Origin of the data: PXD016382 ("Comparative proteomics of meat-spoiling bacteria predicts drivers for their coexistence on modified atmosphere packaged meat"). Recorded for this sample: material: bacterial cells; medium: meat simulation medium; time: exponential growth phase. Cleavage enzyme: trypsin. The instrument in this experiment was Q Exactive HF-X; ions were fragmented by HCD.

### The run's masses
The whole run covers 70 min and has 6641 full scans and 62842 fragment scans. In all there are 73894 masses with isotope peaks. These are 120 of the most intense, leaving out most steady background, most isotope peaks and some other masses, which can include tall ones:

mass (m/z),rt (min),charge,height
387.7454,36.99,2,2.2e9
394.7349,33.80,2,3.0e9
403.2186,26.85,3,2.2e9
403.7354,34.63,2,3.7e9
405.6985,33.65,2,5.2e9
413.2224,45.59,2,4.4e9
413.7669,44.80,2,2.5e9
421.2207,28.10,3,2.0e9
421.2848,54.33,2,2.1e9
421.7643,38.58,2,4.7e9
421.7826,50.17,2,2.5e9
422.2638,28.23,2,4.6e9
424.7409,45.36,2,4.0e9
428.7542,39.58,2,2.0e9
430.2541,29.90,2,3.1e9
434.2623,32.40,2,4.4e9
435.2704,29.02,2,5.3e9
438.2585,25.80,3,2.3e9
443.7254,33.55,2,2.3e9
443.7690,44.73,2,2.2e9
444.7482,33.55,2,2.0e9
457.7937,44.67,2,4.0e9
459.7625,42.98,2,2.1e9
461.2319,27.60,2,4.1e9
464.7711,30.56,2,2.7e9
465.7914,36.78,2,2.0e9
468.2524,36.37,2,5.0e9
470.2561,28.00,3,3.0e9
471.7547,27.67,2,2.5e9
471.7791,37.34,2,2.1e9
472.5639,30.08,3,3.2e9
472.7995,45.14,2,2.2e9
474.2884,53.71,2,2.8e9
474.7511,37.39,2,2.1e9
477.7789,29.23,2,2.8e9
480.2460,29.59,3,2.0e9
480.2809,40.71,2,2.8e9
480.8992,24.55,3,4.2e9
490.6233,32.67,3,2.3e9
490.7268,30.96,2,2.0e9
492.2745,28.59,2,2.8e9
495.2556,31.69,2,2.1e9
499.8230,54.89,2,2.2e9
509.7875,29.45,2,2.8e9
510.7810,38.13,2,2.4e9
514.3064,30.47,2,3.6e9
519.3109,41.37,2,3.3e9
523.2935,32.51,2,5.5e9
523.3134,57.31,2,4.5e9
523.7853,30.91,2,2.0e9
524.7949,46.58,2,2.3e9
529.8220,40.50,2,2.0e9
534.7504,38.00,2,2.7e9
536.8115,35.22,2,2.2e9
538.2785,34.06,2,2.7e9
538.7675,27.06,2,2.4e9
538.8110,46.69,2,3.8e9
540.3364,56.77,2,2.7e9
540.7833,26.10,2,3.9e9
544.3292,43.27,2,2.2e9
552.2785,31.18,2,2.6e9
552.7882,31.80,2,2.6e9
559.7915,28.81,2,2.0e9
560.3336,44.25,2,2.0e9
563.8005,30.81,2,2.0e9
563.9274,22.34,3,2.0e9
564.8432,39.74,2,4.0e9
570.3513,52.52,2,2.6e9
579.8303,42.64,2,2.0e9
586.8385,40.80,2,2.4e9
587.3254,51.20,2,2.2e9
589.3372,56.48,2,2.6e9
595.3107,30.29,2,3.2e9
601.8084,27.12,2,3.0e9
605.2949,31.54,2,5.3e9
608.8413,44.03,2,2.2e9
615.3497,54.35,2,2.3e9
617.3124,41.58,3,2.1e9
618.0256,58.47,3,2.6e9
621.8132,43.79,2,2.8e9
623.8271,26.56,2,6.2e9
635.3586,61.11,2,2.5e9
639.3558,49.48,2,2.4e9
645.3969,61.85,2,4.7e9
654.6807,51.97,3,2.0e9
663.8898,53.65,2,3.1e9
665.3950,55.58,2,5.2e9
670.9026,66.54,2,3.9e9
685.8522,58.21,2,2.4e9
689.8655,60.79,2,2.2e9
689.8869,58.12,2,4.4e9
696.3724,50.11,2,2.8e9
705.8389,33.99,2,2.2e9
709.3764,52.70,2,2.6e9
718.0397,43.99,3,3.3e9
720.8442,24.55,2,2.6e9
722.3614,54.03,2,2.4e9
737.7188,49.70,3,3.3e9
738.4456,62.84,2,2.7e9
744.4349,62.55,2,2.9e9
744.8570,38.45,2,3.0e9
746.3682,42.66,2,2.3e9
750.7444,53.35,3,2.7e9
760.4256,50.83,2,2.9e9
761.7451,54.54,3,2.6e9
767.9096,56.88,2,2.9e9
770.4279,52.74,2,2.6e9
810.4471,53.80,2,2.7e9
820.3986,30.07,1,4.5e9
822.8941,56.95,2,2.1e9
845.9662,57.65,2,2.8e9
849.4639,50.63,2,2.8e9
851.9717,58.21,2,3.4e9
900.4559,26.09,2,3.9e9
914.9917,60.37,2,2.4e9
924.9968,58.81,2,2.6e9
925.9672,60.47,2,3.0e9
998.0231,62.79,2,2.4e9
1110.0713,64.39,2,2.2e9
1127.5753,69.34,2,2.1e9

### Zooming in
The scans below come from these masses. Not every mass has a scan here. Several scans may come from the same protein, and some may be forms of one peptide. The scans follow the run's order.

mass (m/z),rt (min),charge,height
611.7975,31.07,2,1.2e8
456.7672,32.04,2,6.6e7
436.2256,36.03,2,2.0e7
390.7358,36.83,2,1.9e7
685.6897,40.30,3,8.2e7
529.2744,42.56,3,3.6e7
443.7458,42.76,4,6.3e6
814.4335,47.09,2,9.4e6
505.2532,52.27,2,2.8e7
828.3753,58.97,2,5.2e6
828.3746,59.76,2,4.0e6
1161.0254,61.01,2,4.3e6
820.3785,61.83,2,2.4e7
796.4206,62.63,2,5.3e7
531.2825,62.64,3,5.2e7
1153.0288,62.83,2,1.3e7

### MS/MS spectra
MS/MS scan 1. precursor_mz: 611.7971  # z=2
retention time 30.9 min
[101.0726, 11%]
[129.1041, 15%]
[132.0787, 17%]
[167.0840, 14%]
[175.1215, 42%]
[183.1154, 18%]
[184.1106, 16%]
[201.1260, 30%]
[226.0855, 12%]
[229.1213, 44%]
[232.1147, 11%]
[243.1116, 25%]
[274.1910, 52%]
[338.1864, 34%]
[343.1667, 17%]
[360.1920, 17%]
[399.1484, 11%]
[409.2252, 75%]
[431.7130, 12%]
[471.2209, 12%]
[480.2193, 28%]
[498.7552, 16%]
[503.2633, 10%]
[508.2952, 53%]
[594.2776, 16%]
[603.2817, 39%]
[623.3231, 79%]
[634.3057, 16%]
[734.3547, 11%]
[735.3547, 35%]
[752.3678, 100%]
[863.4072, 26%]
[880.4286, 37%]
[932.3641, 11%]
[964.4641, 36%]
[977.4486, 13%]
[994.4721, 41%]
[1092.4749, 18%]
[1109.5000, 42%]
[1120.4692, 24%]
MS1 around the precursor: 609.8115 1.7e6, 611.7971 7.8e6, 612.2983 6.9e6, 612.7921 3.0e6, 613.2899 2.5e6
Matched peaks: imm Q at 101.0726; y1 at 175.1215; a2 at 201.1260; b2 at 229.1213; NQ internal at 243.1116; y2 at 338.1864; b3 at 343.1667; y3 at 409.2252; y7-H2O++ at 431.7130; b4 at 471.2209; y4 at 508.2952; precursor-NH3++ at 603.2817; y5 at 623.3231; y6-H2O at 734.3547; y6 at 752.3678; y7-NH3 at 863.4072; y7 at 880.4286; y8-NH3 at 977.4486; y8 at 994.4721; y9-NH3 at 1092.4749; y9 at 1109.5000
Possible identities:
  LDNQEDVAYR - high, 99%
Protein: Glutathione biosynthesis bifunctional protein GshAB (gshAB, A0AAW9KDN7)
Apparently also in the isolation window: QMTQTMNDVR [z=2] - y2 at 274.1910; y4 at 503.2633; y5 at 634.3057; y6 at 735.3547; y8 at 964.4641

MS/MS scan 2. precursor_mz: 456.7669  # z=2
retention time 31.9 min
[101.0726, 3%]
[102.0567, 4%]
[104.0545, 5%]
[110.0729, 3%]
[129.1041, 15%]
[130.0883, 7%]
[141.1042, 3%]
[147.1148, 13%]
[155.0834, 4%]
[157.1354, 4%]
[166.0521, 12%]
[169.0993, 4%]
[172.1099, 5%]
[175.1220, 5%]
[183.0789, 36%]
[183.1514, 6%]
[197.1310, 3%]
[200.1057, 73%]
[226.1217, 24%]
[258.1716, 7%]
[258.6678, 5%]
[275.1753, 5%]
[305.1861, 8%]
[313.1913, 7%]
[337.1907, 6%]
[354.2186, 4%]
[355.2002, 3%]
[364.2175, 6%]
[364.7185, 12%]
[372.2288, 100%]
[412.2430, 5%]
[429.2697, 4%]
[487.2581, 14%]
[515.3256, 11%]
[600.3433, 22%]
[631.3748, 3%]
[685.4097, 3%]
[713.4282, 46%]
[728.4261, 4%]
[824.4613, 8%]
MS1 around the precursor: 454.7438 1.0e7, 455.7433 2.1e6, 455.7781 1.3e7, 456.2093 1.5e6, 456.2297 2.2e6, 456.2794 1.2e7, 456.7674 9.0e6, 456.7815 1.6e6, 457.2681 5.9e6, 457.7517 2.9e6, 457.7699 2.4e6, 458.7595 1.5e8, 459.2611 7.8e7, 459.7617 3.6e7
Matched peaks: imm Q at 101.0726; y1-H2O at 129.1041; y1-NH3 at 130.0883; y1 at 147.1148; a2 at 172.1099; b2-NH3 at 183.0789; b2 at 200.1057; PQ internal at 226.1217; y2 at 275.1753; b3 at 313.1913; y3-H2O at 354.2186; y3-NH3 at 355.2002; y3 at 372.2288; y7-H2O++ at 412.2430; y4 at 487.2581; y5 at 600.3433; y6 at 713.4282; y7-NH3 at 824.4613
Possible identities:
  AQILDPQK - high, 99%
Protein: Glutathione biosynthesis bifunctional protein GshAB (gshAB, A0AAW9KDN7)

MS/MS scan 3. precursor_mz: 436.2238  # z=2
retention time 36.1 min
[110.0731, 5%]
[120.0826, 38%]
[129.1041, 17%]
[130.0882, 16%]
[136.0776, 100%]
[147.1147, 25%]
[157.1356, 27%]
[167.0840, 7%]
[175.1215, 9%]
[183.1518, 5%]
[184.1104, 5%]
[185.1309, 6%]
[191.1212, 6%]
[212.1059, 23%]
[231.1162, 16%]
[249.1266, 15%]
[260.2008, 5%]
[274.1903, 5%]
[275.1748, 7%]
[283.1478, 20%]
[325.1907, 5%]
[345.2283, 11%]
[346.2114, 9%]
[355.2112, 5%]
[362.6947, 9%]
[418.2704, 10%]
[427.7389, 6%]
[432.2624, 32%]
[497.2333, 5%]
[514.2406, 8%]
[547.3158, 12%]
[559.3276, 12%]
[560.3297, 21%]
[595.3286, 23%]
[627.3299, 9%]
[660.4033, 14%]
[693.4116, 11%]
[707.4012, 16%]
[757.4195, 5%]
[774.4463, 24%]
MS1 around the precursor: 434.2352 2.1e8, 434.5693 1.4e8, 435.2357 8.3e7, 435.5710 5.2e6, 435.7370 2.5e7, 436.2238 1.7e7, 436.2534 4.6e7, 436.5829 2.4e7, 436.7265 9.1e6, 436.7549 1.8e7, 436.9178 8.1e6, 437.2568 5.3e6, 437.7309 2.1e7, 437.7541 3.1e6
Matched peaks: imm F at 120.0826; imm Y at 136.0776; y1 at 175.1215; a2 at 249.1266; y2 at 274.1903; y3 at 345.2283; y6-H2O++ at 362.6947; y4 at 432.2624; y5 at 595.3286
Possible identities:
  EFYSAVR - high, 99%
Protein: Glutathione biosynthesis bifunctional protein GshAB (gshAB, A0AAW9KDN7)

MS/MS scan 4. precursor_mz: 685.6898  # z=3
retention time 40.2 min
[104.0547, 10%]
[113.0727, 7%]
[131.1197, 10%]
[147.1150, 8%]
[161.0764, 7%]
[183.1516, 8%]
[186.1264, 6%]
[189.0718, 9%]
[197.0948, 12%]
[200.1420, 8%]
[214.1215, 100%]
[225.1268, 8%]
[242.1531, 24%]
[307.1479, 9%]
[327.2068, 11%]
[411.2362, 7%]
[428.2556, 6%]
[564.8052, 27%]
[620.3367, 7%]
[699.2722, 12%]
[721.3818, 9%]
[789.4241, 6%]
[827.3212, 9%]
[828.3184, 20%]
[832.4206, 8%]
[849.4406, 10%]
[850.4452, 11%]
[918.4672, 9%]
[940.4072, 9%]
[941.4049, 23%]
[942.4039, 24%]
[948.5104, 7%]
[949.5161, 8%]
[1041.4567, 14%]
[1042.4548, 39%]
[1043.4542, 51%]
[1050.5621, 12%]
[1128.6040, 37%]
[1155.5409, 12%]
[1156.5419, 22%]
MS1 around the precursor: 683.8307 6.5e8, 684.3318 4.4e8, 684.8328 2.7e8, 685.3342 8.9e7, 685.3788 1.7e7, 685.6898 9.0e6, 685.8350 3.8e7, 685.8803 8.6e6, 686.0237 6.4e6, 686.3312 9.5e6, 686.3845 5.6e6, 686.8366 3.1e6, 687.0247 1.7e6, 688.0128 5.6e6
Matched peaks: none made
Possible identities:
  TALEHPNTVSNFQQEAIR - low, 60%
Protein: Glutathione biosynthesis bifunctional protein GshAB (gshAB, A0AAW9KDN7), if the peptide is right

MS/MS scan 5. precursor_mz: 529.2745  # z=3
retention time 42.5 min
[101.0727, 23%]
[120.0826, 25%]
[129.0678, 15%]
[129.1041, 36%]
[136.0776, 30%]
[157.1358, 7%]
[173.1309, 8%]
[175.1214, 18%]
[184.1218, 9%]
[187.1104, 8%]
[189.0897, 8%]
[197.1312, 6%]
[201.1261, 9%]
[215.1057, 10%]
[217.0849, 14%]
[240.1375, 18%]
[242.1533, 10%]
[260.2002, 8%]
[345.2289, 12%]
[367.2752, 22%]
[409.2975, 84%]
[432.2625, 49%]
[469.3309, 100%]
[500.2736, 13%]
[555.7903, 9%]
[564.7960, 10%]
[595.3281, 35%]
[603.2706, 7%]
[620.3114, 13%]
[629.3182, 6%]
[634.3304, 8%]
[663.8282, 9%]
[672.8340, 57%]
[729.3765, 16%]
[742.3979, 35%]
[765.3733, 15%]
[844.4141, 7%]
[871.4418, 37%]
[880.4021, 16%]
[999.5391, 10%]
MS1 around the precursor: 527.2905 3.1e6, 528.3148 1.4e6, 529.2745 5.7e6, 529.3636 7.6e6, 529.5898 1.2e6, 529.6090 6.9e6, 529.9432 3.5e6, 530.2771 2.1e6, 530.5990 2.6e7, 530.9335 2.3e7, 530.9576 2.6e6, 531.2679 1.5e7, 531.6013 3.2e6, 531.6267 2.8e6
Relative to scan 3, this peptide measures about 714.37 Da heavier. Shared peaks include scan 3's y1, y3, y4 and y5.
Matched peaks: a2 at 101.0727; imm F at 120.0826; b2 at 129.0678; imm Y at 136.0776; LS-CO internal at 173.1309; y1 at 175.1214; SE-CO internal at 189.0897; LS internal at 201.1261; SE internal at 217.0849; b3 at 242.1533; y3 at 345.2289; y4 at 432.2625; y8++ at 500.2736; y9-H2O++ at 555.7903; y9++ at 564.7960; y5 at 595.3281; y10-H2O++ at 620.3114; y10++ at 629.3182; y11-H2O++ at 663.8282; y11++ at 672.8340; y12++ at 729.3765; y6 at 742.3979; b8 at 844.4141; y7 at 871.4418; y8 at 999.5391
Possible identities:
  GALSEEKEFYSAVR - high, 99%
Protein: Glutathione biosynthesis bifunctional protein GshAB (gshAB, A0AAW9KDN7)

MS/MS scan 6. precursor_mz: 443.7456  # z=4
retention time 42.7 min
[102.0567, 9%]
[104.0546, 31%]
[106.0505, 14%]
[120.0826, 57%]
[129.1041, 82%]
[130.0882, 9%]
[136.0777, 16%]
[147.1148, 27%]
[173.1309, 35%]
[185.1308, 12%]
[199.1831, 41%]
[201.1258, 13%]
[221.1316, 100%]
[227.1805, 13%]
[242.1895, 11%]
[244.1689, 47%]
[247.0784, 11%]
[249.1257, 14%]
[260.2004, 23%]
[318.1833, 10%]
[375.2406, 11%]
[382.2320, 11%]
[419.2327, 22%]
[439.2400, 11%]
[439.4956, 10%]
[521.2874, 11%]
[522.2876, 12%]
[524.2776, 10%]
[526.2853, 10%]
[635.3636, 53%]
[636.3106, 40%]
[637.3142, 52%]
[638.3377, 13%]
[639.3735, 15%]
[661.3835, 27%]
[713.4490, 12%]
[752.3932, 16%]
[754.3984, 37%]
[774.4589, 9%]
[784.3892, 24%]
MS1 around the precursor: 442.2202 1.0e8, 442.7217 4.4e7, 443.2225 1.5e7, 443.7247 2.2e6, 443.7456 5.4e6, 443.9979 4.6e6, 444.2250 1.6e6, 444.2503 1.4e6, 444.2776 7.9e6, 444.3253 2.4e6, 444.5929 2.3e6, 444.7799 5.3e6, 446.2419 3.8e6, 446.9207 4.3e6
Matched peaks: imm F at 120.0826; imm Y at 136.0777; y5++ at 318.1833; y3 at 375.2406; y6++ at 382.2320; precursor-H2O++++ at 439.2400; y5 at 635.3636
Possible identities:
  QYKEEAFLKPYSLR - low, 45%
Protein: Glutathione biosynthesis bifunctional protein GshAB (gshAB, A0AAW9KDN7), if the peptide is right

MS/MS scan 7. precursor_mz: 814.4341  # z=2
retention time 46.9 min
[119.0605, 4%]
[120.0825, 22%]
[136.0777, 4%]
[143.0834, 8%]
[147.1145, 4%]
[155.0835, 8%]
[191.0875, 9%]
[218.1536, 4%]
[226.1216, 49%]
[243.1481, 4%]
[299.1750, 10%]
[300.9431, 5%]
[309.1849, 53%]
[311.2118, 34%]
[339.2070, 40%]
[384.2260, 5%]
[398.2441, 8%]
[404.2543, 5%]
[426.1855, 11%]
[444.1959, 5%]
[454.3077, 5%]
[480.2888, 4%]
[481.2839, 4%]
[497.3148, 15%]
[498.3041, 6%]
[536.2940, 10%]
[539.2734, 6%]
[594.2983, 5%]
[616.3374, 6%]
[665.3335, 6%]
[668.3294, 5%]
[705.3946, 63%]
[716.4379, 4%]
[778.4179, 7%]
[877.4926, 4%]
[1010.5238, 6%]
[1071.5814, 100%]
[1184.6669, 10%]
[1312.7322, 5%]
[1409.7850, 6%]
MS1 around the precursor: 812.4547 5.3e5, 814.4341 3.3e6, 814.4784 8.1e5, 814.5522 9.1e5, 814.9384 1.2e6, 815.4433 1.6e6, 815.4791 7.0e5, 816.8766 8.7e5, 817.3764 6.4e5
Matched peaks: y1 at 147.1145; PG internal at 155.0835; a2 at 191.0875; y2 at 218.1536; PGA internal at 226.1216; PGAL internal at 339.2070; y4 at 404.2543; b5-H2O at 426.1855; b5 at 444.1959; y10++ at 536.2940; b6-H2O at 539.2734; PEEAQI internal at 668.3294; y14++ at 705.3946; y7 at 716.4379; y10 at 1071.5814; y11 at 1184.6669; y13 at 1312.7322; y14 at 1409.7850
Possible identities:
  SMPGALPEEAQISVAK - high, 99%
Protein: Glutathione biosynthesis bifunctional protein GshAB (gshAB, A0AAW9KDN7)

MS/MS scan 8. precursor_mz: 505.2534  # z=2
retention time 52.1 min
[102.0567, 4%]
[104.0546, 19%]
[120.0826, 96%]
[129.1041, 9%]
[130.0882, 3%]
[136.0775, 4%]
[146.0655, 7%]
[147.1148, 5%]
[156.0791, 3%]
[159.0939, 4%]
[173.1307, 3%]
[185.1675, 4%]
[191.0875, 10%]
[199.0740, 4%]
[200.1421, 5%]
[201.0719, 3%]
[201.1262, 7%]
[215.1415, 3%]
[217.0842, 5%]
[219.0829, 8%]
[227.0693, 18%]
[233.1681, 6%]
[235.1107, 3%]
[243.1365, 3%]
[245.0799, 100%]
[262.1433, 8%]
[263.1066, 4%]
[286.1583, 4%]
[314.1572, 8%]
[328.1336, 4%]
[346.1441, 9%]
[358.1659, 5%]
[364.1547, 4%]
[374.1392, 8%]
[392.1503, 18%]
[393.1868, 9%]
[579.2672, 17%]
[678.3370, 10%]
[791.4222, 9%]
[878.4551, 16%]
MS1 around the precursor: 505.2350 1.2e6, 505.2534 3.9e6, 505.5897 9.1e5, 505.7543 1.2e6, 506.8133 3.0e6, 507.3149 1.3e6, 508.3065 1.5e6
Matched peaks: imm M at 104.0546; y1-H2O at 129.1041; y1-NH3 at 130.0882; y1 at 147.1148; imm W at 159.0939; a2 at 191.0875; b2-H2O at 201.0719; b2 at 219.0829; y2 at 262.1433; b3-H2O at 314.1572; y3 at 393.1868; y4 at 579.2672; y5 at 678.3370; y6 at 791.4222; y7 at 878.4551
Possible identities:
  MSLVWMDK - high, 99%
Protein: Glutathione biosynthesis bifunctional protein GshAB (gshAB, A0AAW9KDN7)

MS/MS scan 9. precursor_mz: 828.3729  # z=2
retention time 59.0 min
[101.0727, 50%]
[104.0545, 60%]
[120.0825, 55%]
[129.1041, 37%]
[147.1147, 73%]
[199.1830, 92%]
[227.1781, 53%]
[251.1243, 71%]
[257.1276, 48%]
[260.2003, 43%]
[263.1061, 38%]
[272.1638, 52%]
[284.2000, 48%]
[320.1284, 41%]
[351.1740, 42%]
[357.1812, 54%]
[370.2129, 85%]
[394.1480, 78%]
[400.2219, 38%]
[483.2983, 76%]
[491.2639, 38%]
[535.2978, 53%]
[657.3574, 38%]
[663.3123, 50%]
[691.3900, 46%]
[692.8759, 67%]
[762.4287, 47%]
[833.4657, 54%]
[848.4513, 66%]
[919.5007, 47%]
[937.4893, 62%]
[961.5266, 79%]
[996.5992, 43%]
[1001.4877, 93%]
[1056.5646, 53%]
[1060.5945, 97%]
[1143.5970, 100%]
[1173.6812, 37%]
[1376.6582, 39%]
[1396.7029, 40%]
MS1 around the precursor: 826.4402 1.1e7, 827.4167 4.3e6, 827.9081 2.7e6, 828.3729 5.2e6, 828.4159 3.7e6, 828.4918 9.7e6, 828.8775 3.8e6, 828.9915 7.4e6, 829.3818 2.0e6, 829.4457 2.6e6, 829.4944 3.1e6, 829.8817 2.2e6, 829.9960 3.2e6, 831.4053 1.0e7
Matched peaks: imm M at 104.0545; imm F at 120.0825; y1 at 147.1147; a2 at 251.1243; b3 at 394.1480; y9 at 1001.4877
Possible identities:
  MFDFNPYAAFGM[Oxidation]TK - low, 60%
Protein: Glutathione biosynthesis bifunctional protein GshAB (gshAB, A0AAW9KDN7), if the peptide is right

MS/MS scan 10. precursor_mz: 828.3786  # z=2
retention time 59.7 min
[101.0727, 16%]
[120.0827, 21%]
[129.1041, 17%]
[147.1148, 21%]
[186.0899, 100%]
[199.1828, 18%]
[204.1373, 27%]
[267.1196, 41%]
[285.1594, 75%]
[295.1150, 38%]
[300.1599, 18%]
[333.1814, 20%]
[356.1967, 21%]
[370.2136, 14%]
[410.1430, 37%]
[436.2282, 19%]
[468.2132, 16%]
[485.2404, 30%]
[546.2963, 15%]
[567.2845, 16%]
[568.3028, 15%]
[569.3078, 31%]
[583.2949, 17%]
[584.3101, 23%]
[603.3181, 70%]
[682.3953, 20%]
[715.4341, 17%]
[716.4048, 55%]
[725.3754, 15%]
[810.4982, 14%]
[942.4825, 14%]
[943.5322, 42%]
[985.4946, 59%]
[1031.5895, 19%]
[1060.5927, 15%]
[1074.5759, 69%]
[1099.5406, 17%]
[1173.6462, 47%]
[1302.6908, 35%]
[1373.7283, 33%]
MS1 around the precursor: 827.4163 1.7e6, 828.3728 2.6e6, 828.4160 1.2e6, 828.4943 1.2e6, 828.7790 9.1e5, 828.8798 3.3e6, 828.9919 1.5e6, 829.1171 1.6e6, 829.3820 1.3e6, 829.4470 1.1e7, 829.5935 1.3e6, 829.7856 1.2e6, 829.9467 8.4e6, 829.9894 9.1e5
Matched peaks: imm F at 120.0827; y1-H2O at 129.1041; y1 at 147.1148; a2 at 267.1196; b2 at 295.1150; b3 at 410.1430; y4 at 436.2282; y5 at 583.2949; y7 at 725.3754; y9 at 985.4946; y10 at 1099.5406
Possible identities:
  M[Oxidation]FDFNPYAAFGMTK - high, 99%
Protein: Glutathione biosynthesis bifunctional protein GshAB (gshAB, A0AAW9KDN7)

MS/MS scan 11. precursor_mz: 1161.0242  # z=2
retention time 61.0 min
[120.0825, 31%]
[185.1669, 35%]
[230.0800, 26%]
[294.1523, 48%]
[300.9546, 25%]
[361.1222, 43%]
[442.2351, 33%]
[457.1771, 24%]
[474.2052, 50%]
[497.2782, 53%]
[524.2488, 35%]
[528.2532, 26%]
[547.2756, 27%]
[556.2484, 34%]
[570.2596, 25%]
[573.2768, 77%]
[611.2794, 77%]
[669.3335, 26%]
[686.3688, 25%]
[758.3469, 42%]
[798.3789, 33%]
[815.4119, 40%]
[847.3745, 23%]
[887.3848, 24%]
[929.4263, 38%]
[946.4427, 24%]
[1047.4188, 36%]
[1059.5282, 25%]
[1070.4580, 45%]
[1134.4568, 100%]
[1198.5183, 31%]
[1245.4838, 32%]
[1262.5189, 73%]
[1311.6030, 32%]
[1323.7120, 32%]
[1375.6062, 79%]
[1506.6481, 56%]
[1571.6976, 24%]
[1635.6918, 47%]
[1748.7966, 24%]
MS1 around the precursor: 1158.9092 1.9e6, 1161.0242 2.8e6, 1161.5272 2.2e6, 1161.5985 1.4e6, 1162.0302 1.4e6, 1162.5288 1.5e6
Matched peaks: imm F at 120.0825; a2 at 185.1669; DN internal at 230.0800; y2 at 294.1523; DNM internal at 361.1222; b4 at 442.2351; DNML internal at 474.2052; y4 at 524.2488; y5-CH4SO at 547.2756; b5-NH3 at 556.2484; b5 at 573.2768; y5 at 611.2794; b6-NH3 at 669.3335; b6 at 686.3688; y6 at 758.3469; b7-NH3 at 798.3789; b7 at 815.4119; y7 at 887.3848; b8-NH3 at 929.4263; b8 at 946.4427; y8 at 1047.4188; b9 at 1059.5282; y9-CH4SO at 1070.4580; y9 at 1134.4568; y10-CH4SO at 1198.5183; y10-NH3 at 1245.4838; y10 at 1262.5189; y11-CH4SO at 1311.6030; y11 at 1375.6062; y12 at 1506.6481; y13-CH4SO at 1571.6976; y13 at 1635.6918
Possible identities:
  LVDNMLEMLQSC[Carbamidomethyl]EFSTEM[Oxidation]K - high, 99%
Protein: Glutathione biosynthesis bifunctional protein GshAB (gshAB, A0AAW9KDN7)

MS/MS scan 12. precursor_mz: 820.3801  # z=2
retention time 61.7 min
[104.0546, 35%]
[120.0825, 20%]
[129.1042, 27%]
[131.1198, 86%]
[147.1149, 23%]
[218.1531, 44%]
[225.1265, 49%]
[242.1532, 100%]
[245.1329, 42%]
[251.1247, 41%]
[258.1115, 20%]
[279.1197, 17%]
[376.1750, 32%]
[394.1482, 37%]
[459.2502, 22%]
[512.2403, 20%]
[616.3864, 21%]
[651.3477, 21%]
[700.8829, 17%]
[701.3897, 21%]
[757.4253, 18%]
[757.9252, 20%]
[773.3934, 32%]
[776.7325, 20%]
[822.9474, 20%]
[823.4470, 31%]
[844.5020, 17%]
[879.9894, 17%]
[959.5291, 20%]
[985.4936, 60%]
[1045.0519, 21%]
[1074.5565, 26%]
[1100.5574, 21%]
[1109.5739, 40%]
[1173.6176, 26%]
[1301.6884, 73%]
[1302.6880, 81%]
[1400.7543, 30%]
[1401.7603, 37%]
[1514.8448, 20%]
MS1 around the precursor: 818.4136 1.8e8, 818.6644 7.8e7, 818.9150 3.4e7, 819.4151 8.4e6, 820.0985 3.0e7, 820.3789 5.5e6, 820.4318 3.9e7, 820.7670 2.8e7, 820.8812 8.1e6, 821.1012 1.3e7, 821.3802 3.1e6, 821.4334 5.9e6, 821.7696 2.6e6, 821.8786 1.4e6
Compared with scan 10, this peptide measures about 16.00 Da lighter. The peaks in common include scan 10's y1 and y9. Moved by the same mass: scan 10's b2 to 279.1197, b3 to 394.1482.
Matched peaks: imm M at 104.0546; imm F at 120.0825; y1 at 147.1149; a2 at 251.1247; b2 at 279.1197; b3 at 394.1482; y9 at 985.4936
Possible identities:
  MFDFNPYAAFGMTK - fairly high, 90%
Protein: Glutathione biosynthesis bifunctional protein GshAB (gshAB, A0AAW9KDN7)

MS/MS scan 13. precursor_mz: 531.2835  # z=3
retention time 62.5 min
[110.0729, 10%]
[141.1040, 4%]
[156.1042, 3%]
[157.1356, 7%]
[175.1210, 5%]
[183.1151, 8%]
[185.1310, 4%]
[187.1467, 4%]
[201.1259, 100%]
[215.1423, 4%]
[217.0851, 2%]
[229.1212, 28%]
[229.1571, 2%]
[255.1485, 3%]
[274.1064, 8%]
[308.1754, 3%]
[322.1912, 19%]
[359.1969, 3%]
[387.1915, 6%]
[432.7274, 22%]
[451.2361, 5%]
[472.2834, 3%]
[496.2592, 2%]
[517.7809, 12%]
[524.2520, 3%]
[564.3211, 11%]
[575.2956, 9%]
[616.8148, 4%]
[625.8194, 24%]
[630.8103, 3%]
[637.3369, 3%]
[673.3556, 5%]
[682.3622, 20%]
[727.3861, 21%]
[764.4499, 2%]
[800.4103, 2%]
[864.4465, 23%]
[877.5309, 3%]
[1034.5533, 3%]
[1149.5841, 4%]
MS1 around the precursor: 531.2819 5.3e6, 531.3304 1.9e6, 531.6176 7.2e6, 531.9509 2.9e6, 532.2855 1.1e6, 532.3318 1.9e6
Matched peaks: imm H at 110.0729; y1 at 175.1210; LT-CO internal at 187.1467; a2 at 201.1259; LT internal at 215.1423; TD internal at 217.0851; b2 at 229.1212; TDG internal at 274.1064; GIH internal at 308.1754; y2 at 322.1912; LTDG internal at 387.1915; y6++ at 432.7274; y3 at 451.2361; y8++ at 517.7809; y4 at 564.3211; y9++ at 575.2956; y10-H2O++ at 616.8148; y10++ at 625.8194; y11-H2O++ at 673.3556; y11++ at 682.3622; y5 at 727.3861; y6 at 864.4465; y8 at 1034.5533; y9 at 1149.5841
Possible identities:
  DLLTDGIHYLEFR - high, 99%
Protein: Glutathione biosynthesis bifunctional protein GshAB (gshAB, A0AAW9KDN7)

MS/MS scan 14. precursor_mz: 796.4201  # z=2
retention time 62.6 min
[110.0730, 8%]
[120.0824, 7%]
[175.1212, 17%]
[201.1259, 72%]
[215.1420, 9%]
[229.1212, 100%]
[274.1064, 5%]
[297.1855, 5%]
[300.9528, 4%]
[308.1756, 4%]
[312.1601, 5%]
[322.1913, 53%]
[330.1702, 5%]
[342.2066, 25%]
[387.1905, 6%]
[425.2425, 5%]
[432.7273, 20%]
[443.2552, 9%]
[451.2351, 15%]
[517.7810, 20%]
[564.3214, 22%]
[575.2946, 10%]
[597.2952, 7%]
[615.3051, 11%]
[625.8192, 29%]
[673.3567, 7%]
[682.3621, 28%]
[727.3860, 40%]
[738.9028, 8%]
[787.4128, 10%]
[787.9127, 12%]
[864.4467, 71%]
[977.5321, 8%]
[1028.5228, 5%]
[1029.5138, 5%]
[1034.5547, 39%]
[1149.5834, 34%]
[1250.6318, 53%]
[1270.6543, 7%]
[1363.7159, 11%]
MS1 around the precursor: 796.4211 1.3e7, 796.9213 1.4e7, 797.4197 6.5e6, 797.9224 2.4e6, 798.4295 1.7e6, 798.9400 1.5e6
The same neutral mass as scan 13, at another charge and at about the same time. The peaks in common include scan 13's y6, y6++, y8, y8++, y9, y9++, y10++ and y11++.
Matched peaks: imm H at 110.0730; imm F at 120.0824; y1 at 175.1212; a2 at 201.1259; LT internal at 215.1420; b2 at 229.1212; TDG internal at 274.1064; GIH internal at 308.1756; LTD-H2O internal at 312.1601; y2 at 322.1913; LTD internal at 330.1702; b3 at 342.2066; LTDG internal at 387.1905; b4-H2O at 425.2425; y6++ at 432.7273; b4 at 443.2552; y3 at 451.2351; y8++ at 517.7810; y4 at 564.3214; y9++ at 575.2946; b6-H2O at 597.2952; b6 at 615.3051; y10++ at 625.8192; y11-H2O++ at 673.3567; y11++ at 682.3621; y5 at 727.3860; y12++ at 738.9028; precursor-H2O++ at 787.4128; precursor-NH3++ at 787.9127; y6 at 864.4467; y7 at 977.5321; b9 at 1028.5228; y8 at 1034.5547; y9 at 1149.5834; y10 at 1250.6318; b11 at 1270.6543; y11 at 1363.7159
Possible identities:
  DLLTDGIHYLEFR - high, 99%
Protein: Glutathione biosynthesis bifunctional protein GshAB (gshAB, A0AAW9KDN7)

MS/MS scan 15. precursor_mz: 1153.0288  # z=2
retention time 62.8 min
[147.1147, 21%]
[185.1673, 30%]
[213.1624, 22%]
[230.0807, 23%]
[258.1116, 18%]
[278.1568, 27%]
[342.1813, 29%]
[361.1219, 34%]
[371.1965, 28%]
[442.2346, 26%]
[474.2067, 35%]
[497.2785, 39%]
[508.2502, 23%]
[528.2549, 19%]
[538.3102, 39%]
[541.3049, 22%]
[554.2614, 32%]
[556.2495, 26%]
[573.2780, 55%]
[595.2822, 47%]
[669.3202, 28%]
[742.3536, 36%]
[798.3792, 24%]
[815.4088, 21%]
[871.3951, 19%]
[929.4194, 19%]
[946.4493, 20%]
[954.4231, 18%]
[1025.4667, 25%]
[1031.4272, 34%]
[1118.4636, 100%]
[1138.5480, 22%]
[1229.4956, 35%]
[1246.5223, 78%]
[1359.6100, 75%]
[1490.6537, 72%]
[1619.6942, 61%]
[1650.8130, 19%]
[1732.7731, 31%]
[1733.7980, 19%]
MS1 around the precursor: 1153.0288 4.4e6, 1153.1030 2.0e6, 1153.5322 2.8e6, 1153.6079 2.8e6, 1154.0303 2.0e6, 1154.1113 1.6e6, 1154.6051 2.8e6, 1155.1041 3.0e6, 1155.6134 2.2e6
Relative to scan 11, the neutral mass is about 15.99 Da lighter. Recurring here: that scan's b4, b5, b7 and b8. Moved by the same mass: that scan's y2 to 278.1568, y4 to 508.2502, y5 to 595.2822, y6 to 742.3536, y7 to 871.3951.
Matched peaks: y1 at 147.1147; a2 at 185.1673; b2 at 213.1624; DN internal at 230.0807; y2 at 278.1568; DNM internal at 361.1219; b4 at 442.2346; DNML internal at 474.2067; y4 at 508.2502; b5-NH3 at 556.2495; b5 at 573.2780; y5 at 595.2822; y6 at 742.3536; b7-NH3 at 798.3792; b7 at 815.4088; y7 at 871.3951; b8-NH3 at 929.4194; b8 at 946.4493; y8 at 1031.4272; y9 at 1118.4636; y10-NH3 at 1229.4956; y10 at 1246.5223; y11 at 1359.6100; y12 at 1490.6537; y13 at 1619.6942; y14 at 1732.7731
Possible identities:
  LVDNMLEMLQSC[Carbamidomethyl]EFSTEMK - high, 99%
Protein: Glutathione biosynthesis bifunctional protein GshAB (gshAB, A0AAW9KDN7)

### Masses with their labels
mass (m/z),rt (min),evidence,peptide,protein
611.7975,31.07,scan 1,LDNQEDVAYR,gshAB
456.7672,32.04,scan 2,AQILDPQK,gshAB
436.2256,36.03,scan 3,EFYSAVR,gshAB
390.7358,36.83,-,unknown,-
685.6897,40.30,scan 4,TALEHPNTVSNFQQEAIR (uncertain),"gshAB, if the peptide is right"
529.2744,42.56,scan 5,GALSEEKEFYSAVR,gshAB
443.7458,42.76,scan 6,QYKEEAFLKPYSLR (only a guess),"gshAB, if the peptide is right"
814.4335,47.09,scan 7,SMPGALPEEAQISVAK,gshAB
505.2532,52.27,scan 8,MSLVWMDK,gshAB
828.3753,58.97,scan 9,MFDFNPYAAFGM[Oxidation]TK (uncertain),"gshAB, if the peptide is right"
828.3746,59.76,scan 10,M[Oxidation]FDFNPYAAFGMTK,gshAB
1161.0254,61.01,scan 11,LVDNMLEMLQSC[Carbamidomethyl]EFSTEM[Oxidation]K,gshAB
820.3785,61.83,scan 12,MFDFNPYAAFGMTK,gshAB
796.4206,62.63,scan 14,DLLTDGIHYLEFR,gshAB
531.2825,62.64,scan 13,DLLTDGIHYLEFR,gshAB
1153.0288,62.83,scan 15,LVDNMLEMLQSC[Carbamidomethyl]EFSTEMK,gshAB

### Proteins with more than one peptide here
- Scans 1, 2, 3, 5, 7, 8, 10, 11, 12, 13, 14 and 15: 9 peptides of Glutathione biosynthesis bifunctional protein GshAB (gshAB, A0AAW9KDN7). These scans cover residues 102-127, 253-266, 275-301, 312-319, 354-372 and 380-387 of its 758 residues. Scans 4, 6 and 9 may belong here too.